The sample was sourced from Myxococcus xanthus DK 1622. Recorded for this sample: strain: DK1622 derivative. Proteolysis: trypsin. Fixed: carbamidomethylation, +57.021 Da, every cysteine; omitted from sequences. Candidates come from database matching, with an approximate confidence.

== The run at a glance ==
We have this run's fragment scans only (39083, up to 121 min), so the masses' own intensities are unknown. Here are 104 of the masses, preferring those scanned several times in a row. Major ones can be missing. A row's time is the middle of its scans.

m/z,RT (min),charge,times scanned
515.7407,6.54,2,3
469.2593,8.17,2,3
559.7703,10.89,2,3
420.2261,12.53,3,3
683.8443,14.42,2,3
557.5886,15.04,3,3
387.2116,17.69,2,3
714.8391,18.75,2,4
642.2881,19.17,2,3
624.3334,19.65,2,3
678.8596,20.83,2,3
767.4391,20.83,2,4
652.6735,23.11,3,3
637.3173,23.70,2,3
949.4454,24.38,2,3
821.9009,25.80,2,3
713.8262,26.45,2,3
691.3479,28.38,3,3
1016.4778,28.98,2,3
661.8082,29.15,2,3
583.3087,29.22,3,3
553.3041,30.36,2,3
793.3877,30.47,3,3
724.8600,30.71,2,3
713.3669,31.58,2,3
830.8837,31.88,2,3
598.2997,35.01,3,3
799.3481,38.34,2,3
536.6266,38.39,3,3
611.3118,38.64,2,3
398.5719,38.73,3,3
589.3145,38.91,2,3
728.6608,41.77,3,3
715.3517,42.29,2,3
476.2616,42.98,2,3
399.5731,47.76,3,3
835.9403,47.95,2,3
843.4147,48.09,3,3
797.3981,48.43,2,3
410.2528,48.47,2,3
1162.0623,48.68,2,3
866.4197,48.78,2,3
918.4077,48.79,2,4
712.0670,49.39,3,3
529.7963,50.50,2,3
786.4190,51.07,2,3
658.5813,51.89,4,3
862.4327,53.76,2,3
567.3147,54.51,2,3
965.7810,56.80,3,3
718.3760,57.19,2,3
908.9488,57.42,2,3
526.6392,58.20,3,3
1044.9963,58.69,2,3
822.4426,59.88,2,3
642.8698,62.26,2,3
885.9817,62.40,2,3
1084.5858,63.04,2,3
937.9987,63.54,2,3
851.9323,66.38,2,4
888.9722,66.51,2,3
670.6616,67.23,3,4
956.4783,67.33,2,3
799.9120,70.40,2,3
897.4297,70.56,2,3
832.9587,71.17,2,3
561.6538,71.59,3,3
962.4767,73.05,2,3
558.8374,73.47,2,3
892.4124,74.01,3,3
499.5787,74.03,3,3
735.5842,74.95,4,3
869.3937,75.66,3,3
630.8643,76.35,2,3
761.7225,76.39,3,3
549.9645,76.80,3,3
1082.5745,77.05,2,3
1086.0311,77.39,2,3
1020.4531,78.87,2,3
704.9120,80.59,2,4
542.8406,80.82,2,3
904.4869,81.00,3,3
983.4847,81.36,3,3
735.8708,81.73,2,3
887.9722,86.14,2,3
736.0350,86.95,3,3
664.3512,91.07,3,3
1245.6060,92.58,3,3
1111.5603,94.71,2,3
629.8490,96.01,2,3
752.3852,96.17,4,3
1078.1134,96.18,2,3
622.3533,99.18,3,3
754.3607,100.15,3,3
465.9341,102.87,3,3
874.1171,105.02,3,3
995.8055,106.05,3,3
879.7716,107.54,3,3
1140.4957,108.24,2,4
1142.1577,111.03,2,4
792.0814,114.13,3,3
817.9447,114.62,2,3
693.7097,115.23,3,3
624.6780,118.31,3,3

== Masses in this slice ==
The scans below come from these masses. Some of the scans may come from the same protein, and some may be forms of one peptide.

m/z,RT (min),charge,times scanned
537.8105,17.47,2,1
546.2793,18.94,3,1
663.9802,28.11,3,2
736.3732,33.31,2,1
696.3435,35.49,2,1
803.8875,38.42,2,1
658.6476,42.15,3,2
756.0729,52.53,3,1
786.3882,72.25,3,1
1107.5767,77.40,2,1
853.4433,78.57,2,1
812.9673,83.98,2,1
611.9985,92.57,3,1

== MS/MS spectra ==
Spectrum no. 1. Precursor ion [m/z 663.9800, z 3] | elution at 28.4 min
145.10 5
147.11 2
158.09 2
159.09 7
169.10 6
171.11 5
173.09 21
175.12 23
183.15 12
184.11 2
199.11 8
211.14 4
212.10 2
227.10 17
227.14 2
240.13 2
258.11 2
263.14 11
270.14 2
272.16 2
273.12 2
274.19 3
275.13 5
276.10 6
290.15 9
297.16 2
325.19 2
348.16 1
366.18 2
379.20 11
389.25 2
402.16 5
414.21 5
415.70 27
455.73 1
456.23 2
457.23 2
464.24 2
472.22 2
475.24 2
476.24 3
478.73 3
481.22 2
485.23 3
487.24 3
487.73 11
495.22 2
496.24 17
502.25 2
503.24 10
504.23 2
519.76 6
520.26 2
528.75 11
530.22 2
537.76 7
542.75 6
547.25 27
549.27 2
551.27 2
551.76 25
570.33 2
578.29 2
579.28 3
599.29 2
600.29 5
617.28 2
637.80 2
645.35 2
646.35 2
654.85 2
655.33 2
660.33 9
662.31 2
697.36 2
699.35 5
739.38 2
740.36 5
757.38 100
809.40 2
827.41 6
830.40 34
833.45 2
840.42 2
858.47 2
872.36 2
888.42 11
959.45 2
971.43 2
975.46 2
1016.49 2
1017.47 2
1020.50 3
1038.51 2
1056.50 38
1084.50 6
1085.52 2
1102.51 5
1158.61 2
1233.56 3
Fragment matches: 175.12 -> y1 | 290.15 -> y2 | 888.42 -> y7 | 1016.49 -> y8 | 827.41 -> b8 | 1102.51 -> b10 | 158.09 -> y1-NH3 | 273.12 -> y2-NH3 | 809.40 -> b8-H2O | 1038.51 -> b10-CH4SO | 1084.50 -> b10-H2O | 655.33 -> b12-H2O^2
Candidate sequences:
#1 AIEDVLADM[Oxidation]QKPEPM[Oxidation]DR (confidence 0.90)

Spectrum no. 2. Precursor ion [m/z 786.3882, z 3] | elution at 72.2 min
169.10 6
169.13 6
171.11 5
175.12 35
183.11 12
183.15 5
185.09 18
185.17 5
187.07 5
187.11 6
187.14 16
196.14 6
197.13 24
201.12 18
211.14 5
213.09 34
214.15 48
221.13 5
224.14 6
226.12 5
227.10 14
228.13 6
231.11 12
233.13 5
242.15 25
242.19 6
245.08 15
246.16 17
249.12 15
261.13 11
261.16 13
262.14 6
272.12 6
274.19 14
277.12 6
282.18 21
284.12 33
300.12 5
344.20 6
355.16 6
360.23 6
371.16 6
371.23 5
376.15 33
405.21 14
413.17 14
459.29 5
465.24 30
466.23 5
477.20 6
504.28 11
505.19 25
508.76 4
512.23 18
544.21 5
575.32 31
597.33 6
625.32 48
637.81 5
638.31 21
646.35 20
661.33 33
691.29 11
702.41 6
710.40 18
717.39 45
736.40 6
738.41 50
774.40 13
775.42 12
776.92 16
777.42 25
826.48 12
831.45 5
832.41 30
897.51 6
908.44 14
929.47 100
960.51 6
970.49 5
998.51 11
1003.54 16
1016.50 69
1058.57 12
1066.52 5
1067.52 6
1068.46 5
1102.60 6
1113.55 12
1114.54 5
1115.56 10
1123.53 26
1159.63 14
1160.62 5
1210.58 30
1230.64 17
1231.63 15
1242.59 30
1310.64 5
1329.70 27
Fragment matches: 175.12 -> y1 | 405.21 -> y3 | 504.28 -> y4 | 575.32 -> y5 | 646.35 -> y6 | 717.39 -> y7 | 832.41 -> y8 | 929.47 -> y9 | 465.24 -> y9^2 | 1016.50 -> y10 | 508.76 -> y10^2 | 1115.56 -> y11 | 211.14 -> b2 | 282.18 -> b3 | 625.32 -> b6 | 738.41 -> b7 | 998.51 -> b9 | 1113.55 -> b10 | 1242.59 -> b11 | 183.15 -> a2 | 597.33 -> a6 | 710.40 -> a7 | 242.15 -> internal AAV | 284.12 -> internal PAD | 300.12 -> internal SPD | 355.16 -> internal PDAA | 371.16 -> internal SPDA | 376.15 -> internal PYD | 413.17 -> internal PADE | 505.19 -> internal PYDE | 512.23 -> internal PADEV | 691.29 -> internal PYDEVS
Candidate sequences:
#1 LPADEVLPYDEVSPDAAAVTER (confidence 0.99)

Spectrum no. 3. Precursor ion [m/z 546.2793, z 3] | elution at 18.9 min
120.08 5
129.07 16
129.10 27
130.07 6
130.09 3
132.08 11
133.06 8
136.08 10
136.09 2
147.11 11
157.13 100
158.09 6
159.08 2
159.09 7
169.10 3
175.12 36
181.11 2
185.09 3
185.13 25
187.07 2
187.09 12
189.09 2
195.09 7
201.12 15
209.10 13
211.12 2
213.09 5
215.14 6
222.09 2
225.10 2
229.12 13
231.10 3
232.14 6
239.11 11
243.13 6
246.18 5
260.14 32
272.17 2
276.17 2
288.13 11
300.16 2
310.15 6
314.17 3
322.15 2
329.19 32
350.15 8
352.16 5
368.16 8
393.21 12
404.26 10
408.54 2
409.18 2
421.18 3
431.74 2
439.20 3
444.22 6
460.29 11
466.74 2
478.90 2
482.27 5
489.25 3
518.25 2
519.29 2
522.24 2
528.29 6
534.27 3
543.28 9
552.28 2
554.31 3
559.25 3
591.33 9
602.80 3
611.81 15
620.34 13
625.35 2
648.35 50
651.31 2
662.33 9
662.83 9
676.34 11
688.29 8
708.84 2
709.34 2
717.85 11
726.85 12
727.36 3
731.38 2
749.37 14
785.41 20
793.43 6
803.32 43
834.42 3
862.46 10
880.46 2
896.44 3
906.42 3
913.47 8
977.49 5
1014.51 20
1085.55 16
Fragment matches: 175.12 -> y1 | 460.29 -> y4 | 591.33 -> y5 | 648.35 -> y6 | 785.41 -> y7 | 393.21 -> y7^2 | 913.47 -> y8 | 1014.51 -> y9 | 1085.55 -> y10 | 543.28 -> y10^2 | 611.81 -> y11^2 | 662.33 -> y12^2 | 726.85 -> y13^2 | 185.13 -> b2 | 314.17 -> b3 | 552.28 -> b5 | 158.09 -> y1-NH3 | 896.44 -> y8-NH3 | 602.80 -> y11-H2O^2 | 717.85 -> y13-H2O^2 | 534.27 -> b5-H2O | 834.42 -> b8-H2O | 157.13 -> a2 | 181.11 -> internal HA-CO | 195.09 -> internal HG | 209.10 -> internal HA | 211.12 -> internal TH-CO | 213.09 -> internal ET-H2O | 215.14 -> internal IE-CO | 231.10 -> internal ET | 239.11 -> internal TH | 243.13 -> internal IE | 310.15 -> internal THA | 350.15 -> internal ETH-H2O | 368.16 -> internal ETH | 439.20 -> internal ETHA | 662.83 -> y12^2+i
Candidate sequences:
#1 AIETHATQHGMSVVR (confidence 0.99)

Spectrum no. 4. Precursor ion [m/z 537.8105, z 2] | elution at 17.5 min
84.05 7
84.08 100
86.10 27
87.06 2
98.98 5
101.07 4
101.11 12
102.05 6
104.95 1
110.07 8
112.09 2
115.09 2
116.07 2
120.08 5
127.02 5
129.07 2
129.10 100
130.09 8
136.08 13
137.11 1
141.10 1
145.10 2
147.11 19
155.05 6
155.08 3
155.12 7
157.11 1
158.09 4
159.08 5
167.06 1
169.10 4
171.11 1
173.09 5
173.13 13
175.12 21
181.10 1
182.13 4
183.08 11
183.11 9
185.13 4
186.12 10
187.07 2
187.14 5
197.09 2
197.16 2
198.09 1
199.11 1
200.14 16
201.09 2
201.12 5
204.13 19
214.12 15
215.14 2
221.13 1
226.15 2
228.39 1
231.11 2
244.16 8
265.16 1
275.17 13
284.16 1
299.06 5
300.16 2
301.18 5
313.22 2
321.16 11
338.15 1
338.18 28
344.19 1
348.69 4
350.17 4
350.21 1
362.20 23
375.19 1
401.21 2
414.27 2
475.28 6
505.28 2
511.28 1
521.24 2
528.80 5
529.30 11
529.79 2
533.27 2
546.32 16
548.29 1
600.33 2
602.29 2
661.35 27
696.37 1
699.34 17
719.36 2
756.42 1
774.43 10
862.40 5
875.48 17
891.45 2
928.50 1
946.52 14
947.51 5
Fragment matches: 147.11 -> y1 | 475.28 -> y4 | 661.35 -> y6 | 185.13 -> b2 | 313.22 -> b3 | 414.27 -> b4 | 600.33 -> b6 | 344.19 -> b7^2 | 928.50 -> b9 | 129.10 -> y1-H2O | 130.09 -> y1-NH3 | 528.80 -> precursor-H2O^2 | 529.30 -> precursor-NH3^2 | 84.05 -> immonium Q-NH3 | 84.08 -> immonium K-NH3 | 86.10 -> immonium L/I | 101.07 -> immonium Q | 101.11 -> immonium K
Candidate sequences:
#1 IAKTADSQIK (confidence 0.45)
#2 something unlisted (confidence 0.55)
Looks chimeric with: KATLNAISAGK (2+), giving 200.14 -> b2 | 204.13 -> y2 | 275.17 -> y3 | 301.18 -> b3 | 362.20 -> y4 | 546.32 -> y6

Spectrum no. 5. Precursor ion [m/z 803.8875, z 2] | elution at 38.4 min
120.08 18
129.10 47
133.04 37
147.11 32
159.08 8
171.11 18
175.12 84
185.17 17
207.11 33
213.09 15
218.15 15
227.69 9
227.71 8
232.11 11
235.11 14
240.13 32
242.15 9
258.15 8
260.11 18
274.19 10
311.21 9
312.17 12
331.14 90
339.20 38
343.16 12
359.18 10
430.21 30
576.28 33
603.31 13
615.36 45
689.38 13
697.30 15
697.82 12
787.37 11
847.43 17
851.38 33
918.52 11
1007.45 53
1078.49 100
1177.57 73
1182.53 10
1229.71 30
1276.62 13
Fragment matches: 175.12 -> y1 | 576.28 -> y5 | 847.43 -> y8 | 1007.45 -> y9 | 1078.49 -> y10 | 1177.57 -> y11 | 1276.62 -> y12 | 171.11 -> b2 | 331.14 -> b3 | 430.21 -> b4 | 159.08 -> internal GT | 232.11 -> internal CV-CO | 260.11 -> internal CV | 133.04 -> immonium C(cam)
Candidate sequences:
#1 VACVVACGTLSQADR (confidence 0.99)

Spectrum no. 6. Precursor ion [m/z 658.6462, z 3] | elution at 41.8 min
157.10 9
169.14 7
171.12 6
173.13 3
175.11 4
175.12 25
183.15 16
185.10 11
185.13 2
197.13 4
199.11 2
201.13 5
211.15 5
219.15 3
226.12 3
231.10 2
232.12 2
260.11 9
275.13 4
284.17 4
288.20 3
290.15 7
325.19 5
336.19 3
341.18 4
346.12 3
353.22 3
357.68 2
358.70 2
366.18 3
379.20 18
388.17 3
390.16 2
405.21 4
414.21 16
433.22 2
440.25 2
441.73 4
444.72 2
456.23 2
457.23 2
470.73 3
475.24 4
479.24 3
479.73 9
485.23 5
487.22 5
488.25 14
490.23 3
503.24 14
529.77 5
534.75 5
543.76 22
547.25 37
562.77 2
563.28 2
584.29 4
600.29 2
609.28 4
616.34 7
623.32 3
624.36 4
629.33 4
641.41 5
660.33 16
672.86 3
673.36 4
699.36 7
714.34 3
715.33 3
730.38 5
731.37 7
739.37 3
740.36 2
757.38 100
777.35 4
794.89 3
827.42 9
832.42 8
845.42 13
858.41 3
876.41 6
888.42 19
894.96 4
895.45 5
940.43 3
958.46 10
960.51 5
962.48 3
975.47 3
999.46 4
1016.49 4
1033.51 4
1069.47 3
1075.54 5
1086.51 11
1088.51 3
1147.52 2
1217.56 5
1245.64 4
Compared with scan 1, the neutral mass is about 16.00 Da lighter. Recurring here: that scan's b8, y2, y7 and y8. Moved by the same mass: scan 1's b10 to 1086.51.
Fragment matches: 290.15 -> y2 | 888.42 -> y7 | 444.72 -> y7^2 | 1016.49 -> y8 | 1147.52 -> y9 | 827.42 -> b8 | 958.46 -> b9 | 1086.51 -> b10 | 999.46 -> y8-NH3 | 715.33 -> y12-NH3^2
Candidate sequences:
#1 AIEDVLADMQKPEPM[Oxidation]DR (confidence 0.90)

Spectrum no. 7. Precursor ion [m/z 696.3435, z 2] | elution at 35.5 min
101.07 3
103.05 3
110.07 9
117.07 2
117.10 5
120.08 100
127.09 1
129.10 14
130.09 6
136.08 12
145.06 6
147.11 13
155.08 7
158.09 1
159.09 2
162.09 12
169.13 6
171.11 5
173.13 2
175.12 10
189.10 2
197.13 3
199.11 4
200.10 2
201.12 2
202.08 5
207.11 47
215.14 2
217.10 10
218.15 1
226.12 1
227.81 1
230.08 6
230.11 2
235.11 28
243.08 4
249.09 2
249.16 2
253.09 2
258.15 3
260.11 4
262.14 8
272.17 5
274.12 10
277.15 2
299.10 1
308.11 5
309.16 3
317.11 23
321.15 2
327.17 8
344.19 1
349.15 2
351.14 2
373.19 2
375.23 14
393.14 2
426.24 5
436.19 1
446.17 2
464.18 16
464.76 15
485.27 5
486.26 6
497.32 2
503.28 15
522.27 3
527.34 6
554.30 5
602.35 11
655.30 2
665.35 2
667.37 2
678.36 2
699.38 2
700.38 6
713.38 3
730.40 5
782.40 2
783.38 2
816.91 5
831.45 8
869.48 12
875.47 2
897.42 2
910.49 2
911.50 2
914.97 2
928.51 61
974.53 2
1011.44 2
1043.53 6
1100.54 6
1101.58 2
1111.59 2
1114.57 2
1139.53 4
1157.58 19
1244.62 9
Fragment matches: 147.11 -> y1 | 262.14 -> y2 | 375.23 -> y3 | 503.28 -> y4 | 602.35 -> y5 | 730.40 -> y6 | 831.45 -> y7 | 928.51 -> y8 | 464.76 -> y8^2 | 1043.53 -> y9 | 522.27 -> y9^2 | 1100.54 -> y10 | 1157.58 -> y11 | 1244.62 -> y12 | 235.11 -> b2 | 349.15 -> b4 | 464.18 -> b5 | 129.10 -> y1-H2O | 130.09 -> y1-NH3 | 485.27 -> y4-H2O | 486.26 -> y4-NH3 | 713.38 -> y6-NH3 | 910.49 -> y8-H2O | 217.10 -> b2-H2O | 274.12 -> b3-H2O | 446.17 -> b5-H2O | 207.11 -> a2 | 321.15 -> a4 | 117.07 -> internal SG-CO | 145.06 -> internal SG | 171.11 -> internal PT-CO | 199.11 -> internal PT | 202.08 -> internal SGG | 230.08 -> internal GGD | 230.11 -> internal TQ | 309.16 -> internal PTQ-H2O | 317.11 -> internal SGGD | 327.17 -> internal PTQ | 426.24 -> internal PTQV | 554.30 -> internal PTQVQ | 667.37 -> internal PTQVQL | 101.07 -> immonium Q | 120.08 -> immonium F | 911.50 -> y8-H2O+i
Candidate sequences:
#1 FSGGDPTQVQLDK (confidence 0.99)

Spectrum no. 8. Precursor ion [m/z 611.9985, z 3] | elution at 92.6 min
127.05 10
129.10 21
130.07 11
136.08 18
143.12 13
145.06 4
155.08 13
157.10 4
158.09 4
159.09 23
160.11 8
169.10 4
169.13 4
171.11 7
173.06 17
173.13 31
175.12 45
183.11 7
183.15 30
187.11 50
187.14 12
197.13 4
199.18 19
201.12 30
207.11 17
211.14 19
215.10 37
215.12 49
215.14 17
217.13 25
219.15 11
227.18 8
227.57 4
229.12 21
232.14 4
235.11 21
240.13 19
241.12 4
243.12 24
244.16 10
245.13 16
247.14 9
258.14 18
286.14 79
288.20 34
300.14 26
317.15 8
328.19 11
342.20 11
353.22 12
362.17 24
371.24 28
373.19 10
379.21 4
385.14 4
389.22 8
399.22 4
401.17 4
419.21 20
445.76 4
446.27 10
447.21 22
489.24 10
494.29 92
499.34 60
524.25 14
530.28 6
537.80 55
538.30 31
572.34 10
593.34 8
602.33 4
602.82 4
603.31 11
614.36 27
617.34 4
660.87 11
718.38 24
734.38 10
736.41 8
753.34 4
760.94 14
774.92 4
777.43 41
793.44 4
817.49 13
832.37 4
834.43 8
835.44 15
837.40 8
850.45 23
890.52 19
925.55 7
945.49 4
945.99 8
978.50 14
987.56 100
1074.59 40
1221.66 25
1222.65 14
Fragment matches: 175.12 -> y1 | 371.24 -> y3 | 499.34 -> y4 | 614.36 -> y5 | 777.43 -> y6 | 389.22 -> y6^2 | 890.52 -> y7 | 445.76 -> y7^2 | 987.56 -> y8 | 494.29 -> y8^2 | 1074.59 -> y9 | 537.80 -> y9^2 | 1221.66 -> y10 | 660.87 -> y11^2 | 718.38 -> y12^2 | 774.92 -> y13^2 | 173.06 -> b2 | 286.14 -> b3 | 399.22 -> b4 | 158.09 -> y1-NH3 | 602.33 -> y10-H2O^2 | 602.82 -> y10-NH3^2 | 145.06 -> a2 | 258.14 -> a3 | 169.13 -> internal PV-CO | 183.15 -> internal PL-CO | 187.11 -> internal DV-CO | 197.13 -> internal PV | 199.18 -> internal LL-CO | 201.12 -> internal DL-CO | 207.11 -> internal FS-CO | 211.14 -> internal PL | 215.10 -> internal DV | 219.15 -> internal VF-CO | 227.18 -> internal LL | 229.12 -> internal DL | 235.11 -> internal FS | 247.14 -> internal VF | 328.19 -> internal LDV | 342.20 -> internal DLL | 362.17 -> internal DVF | 489.24 -> internal PLYD | 136.08 -> immonium Y
Candidate sequences:
#1 GDLLDVFSPLYDKPVR (confidence 0.99)

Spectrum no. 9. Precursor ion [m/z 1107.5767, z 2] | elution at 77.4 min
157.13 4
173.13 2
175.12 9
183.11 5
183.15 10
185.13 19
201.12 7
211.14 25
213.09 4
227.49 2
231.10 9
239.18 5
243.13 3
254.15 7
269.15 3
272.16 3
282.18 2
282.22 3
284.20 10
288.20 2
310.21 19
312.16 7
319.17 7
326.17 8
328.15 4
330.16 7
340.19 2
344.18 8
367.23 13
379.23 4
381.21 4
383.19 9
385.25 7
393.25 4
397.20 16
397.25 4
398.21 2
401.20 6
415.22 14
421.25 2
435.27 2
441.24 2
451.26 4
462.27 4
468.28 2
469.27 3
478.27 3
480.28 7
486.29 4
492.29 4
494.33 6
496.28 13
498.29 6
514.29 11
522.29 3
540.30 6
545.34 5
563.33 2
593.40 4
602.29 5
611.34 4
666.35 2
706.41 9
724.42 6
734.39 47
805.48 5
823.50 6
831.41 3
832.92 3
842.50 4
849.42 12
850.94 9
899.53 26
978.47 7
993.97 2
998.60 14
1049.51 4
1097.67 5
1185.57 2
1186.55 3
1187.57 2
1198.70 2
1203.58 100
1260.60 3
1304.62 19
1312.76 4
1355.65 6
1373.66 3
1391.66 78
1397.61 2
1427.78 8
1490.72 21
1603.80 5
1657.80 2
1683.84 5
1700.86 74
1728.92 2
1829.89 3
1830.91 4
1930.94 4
Fragment matches: -
Candidate sequences: no reliable match
Several fragments fit a peptide of similar m/z: ELSASSNVDNTVVGPSILISGR (2+), giving 175.12 -> y1 | 243.13 -> b2 | 319.17 -> y3 | 330.16 -> b3 | 401.20 -> b4 | 545.34 -> y5 | 899.53 -> y9 | 998.60 -> y10 | 1097.67 -> y11 | 1312.76 -> y13 | 1427.78 -> y14

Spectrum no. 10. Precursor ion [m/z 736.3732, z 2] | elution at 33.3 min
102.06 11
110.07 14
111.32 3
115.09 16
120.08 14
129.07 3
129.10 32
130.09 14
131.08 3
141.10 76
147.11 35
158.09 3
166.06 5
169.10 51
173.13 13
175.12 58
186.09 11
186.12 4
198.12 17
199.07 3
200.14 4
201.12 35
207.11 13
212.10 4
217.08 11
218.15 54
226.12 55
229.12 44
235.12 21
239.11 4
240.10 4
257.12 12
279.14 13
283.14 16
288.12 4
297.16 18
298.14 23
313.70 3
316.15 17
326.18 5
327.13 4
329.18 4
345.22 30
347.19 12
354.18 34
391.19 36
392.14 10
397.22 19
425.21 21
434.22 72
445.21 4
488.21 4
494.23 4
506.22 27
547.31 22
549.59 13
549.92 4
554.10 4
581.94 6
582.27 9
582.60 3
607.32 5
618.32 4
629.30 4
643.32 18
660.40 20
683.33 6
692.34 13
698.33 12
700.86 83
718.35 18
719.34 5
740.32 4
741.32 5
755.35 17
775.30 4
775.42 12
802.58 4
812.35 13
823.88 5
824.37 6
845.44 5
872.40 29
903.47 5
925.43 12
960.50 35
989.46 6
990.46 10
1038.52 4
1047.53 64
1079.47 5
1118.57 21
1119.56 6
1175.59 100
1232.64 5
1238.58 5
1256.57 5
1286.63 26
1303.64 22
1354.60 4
Fragment matches: 147.11 -> y1 | 218.15 -> y2 | 347.19 -> y3 | 434.22 -> y4 | 547.31 -> y5 | 660.40 -> y6 | 775.42 -> y7 | 903.47 -> y8 | 960.50 -> y9 | 1047.53 -> y10 | 1118.57 -> y11 | 1175.59 -> y12 | 1303.64 -> y13 | 700.86 -> y14^2 | 169.10 -> b2 | 297.16 -> b3 | 354.18 -> b4 | 425.21 -> b5 | 812.35 -> b9 | 925.43 -> b10 | 1038.52 -> b11 | 129.10 -> y1-H2O | 130.09 -> y1-NH3 | 200.14 -> y2-H2O | 201.12 -> y2-NH3 | 329.18 -> y3-H2O | 1286.63 -> y13-NH3 | 643.32 -> y13-H2O^2 | 692.34 -> y14-NH3^2 | 279.14 -> b3-H2O | 494.23 -> b6-H2O | 141.10 -> a2 | 326.18 -> a4 | 397.22 -> a5 | 129.07 -> internal GA | 158.09 -> internal QG-CO | 186.09 -> internal QG | 198.12 -> internal PQ-CO | 199.07 -> internal SE-H2O | 217.08 -> internal SE | 226.12 -> internal PQ | 229.12 -> internal DL | 257.12 -> internal QGA | 283.14 -> internal PQG | 288.12 -> internal SEA | 102.06 -> immonium E
Candidate sequences:
#1 APQGASGQDLISEAK (confidence 0.99)

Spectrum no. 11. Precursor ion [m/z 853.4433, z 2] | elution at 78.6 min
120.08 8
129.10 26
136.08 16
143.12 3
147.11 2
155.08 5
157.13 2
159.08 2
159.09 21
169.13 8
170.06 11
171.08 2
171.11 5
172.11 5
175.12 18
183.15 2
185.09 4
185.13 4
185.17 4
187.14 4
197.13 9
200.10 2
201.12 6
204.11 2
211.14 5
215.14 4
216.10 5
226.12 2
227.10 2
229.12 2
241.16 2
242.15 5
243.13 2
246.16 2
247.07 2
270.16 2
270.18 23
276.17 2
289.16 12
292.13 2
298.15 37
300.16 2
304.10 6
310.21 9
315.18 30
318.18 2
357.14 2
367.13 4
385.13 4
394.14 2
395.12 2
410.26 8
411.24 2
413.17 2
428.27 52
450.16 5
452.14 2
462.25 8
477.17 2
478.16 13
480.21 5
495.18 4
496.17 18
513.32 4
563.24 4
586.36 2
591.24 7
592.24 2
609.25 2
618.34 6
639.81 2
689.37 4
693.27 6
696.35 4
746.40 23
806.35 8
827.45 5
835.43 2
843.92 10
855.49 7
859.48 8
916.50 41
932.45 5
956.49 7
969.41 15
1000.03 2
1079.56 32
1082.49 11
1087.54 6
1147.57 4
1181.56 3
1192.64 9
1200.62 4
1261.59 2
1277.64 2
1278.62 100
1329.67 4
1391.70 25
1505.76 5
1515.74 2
Fragment matches: -
Candidate sequences: no confident match
Several fragments fit a peptide of similar m/z: NTYELMEGAWPAVAR (2+), giving 175.12 -> y1 | 216.10 -> b2 | 246.16 -> y2 | 513.32 -> y5 | 827.45 -> y8 | 1087.54 -> y10 | 1200.62 -> y11 | 1329.67 -> y12

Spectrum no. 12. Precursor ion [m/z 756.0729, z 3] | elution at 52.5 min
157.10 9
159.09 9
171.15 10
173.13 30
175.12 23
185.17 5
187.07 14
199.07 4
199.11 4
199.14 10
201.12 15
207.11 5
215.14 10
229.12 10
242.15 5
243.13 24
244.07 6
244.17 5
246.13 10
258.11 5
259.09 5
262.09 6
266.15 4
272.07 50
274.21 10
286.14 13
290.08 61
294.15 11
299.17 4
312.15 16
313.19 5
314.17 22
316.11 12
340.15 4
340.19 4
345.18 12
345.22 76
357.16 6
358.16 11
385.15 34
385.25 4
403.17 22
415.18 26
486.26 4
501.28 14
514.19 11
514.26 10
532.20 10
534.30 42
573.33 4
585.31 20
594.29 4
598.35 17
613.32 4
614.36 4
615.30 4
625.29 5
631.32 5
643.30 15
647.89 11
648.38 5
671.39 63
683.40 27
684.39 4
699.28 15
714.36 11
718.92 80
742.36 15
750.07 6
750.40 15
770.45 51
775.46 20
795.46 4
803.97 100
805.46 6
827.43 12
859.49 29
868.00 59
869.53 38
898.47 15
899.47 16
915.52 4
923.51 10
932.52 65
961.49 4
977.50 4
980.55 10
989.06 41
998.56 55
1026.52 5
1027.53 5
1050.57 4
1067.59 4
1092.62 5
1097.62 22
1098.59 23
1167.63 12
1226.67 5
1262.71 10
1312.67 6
Fragment matches: 175.12 -> y1 | 345.22 -> y3 | 1067.59 -> y10 | 534.30 -> y10^2 | 598.35 -> y11^2 | 647.89 -> y12^2 | 683.40 -> y13^2 | 718.92 -> y14^2 | 775.46 -> y15^2 | 803.97 -> y16^2 | 868.00 -> y17^2 | 932.52 -> y18^2 | 989.06 -> y19^2 | 290.08 -> b2 | 403.17 -> b3 | 532.20 -> b4 | 961.49 -> b18^2 | 1050.57 -> y10-NH3 | 795.46 -> y16-NH3^2 | 859.49 -> y17-NH3^2 | 923.51 -> y18-H2O^2 | 980.55 -> y19-NH3^2 | 272.07 -> b2-H2O | 385.15 -> b3-H2O | 514.19 -> b4-H2O | 699.28 -> b6-H2O | 262.09 -> a2 | 750.07 -> precursor-H2O^3 | 750.40 -> precursor-NH3^3 | 173.13 -> internal IS-CO | 201.12 -> internal IS | 215.14 -> internal LE-CO | 229.12 -> internal DI | 242.15 -> internal GIA | 243.13 -> internal LE | 258.11 -> internal EQ | 286.14 -> internal DIG | 299.17 -> internal QGI | 313.19 -> internal GIAA
Candidate sequences:
#1 ECLEQGIAAVKPGRPISDIGR (confidence 0.99)

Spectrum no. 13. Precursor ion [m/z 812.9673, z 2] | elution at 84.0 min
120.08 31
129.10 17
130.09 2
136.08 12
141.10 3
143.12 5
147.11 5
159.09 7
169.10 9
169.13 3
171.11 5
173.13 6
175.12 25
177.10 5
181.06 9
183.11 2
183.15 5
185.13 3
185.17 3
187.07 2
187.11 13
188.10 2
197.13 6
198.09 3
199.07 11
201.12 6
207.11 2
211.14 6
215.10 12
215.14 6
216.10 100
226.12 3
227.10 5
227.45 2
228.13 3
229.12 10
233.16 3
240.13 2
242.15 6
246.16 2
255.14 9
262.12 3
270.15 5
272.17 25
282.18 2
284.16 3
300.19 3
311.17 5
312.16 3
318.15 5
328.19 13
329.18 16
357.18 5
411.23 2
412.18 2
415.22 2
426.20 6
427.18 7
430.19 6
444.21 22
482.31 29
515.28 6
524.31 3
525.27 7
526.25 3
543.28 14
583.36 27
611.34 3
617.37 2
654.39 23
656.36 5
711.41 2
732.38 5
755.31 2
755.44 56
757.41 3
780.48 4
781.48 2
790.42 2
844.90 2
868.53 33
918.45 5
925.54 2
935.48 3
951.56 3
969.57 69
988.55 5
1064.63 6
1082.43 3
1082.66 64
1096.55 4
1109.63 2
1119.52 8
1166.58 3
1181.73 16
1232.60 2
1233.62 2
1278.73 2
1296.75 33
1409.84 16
Fragment matches: 175.12 -> y1 | 272.17 -> y2 | 482.31 -> y4 | 583.36 -> y5 | 654.39 -> y6 | 755.44 -> y7 | 868.53 -> y8 | 969.57 -> y9 | 1082.66 -> y10 | 1181.73 -> y11 | 1296.75 -> y12 | 1409.84 -> y13 | 216.10 -> b2 | 329.18 -> b3 | 444.21 -> b4 | 543.28 -> b5 | 656.36 -> b6 | 757.41 -> b7 | 255.14 -> y2-NH3 | 951.56 -> y9-H2O | 1278.73 -> y12-H2O | 198.09 -> b2-H2O | 199.07 -> b2-NH3 | 311.17 -> b3-H2O | 312.16 -> b3-NH3 | 426.20 -> b4-H2O | 427.18 -> b4-NH3 | 525.27 -> b5-H2O | 526.25 -> b5-NH3 | 188.10 -> a2 | 515.28 -> a5 | 183.15 -> internal PI-CO | 187.11 -> internal DV-CO | 197.13 -> internal LT-H2O | 201.12 -> internal ID-CO | 211.14 -> internal PI | 215.10 -> internal DV | 215.14 -> internal LT | 229.12 -> internal ID | 242.15 -> internal QI | 270.15 -> internal ATP | 328.19 -> internal IDV | 357.18 -> internal QID
Candidate sequences:
#1 SQIDVLTLTATPIPR (confidence 0.99)

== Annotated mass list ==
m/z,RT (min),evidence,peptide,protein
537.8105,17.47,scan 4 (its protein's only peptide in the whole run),IAKTADSQIK (only a guess),"Pilus assembly protein (A0AAE6FWF4), if the peptide is right (rests on one peptide)"
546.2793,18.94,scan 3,AIETHATQHGMSVVR,map
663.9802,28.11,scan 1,AIEDVLADM[Oxidation]QKPEPM[Oxidation]DR,mfd
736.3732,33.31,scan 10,APQGASGQDLISEAK,mfd
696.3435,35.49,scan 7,FSGGDPTQVQLDK,mfd
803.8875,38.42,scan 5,VACVVACGTLSQADR,mfd
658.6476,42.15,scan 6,AIEDVLADMQKPEPM[Oxidation]DR,mfd
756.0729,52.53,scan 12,ECLEQGIAAVKPGRPISDIGR,map
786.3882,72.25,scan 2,LPADEVLPYDEVSPDAAAVTER,mfd
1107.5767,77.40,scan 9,unassigned,-
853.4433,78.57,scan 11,unassigned,-
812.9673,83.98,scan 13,SQIDVLTLTATPIPR,mfd
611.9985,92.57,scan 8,GDLLDVFSPLYDKPVR,mfd

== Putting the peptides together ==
- Scans 1, 2, 5, 6, 7, 8, 10 and 13: 7 peptides of Transcription-repair-coupling factor (mfd, O52236). These scans cover residues 104-125, 201-216, 435-449, 587-599, 663-679, 802-816 and 1173-1187 of its 1201 residues.
- Scans 3 and 12: 2 peptides of Methionine aminopeptidase (map, Q1CWM6). These scans cover residues 211-246 of its 331 residues.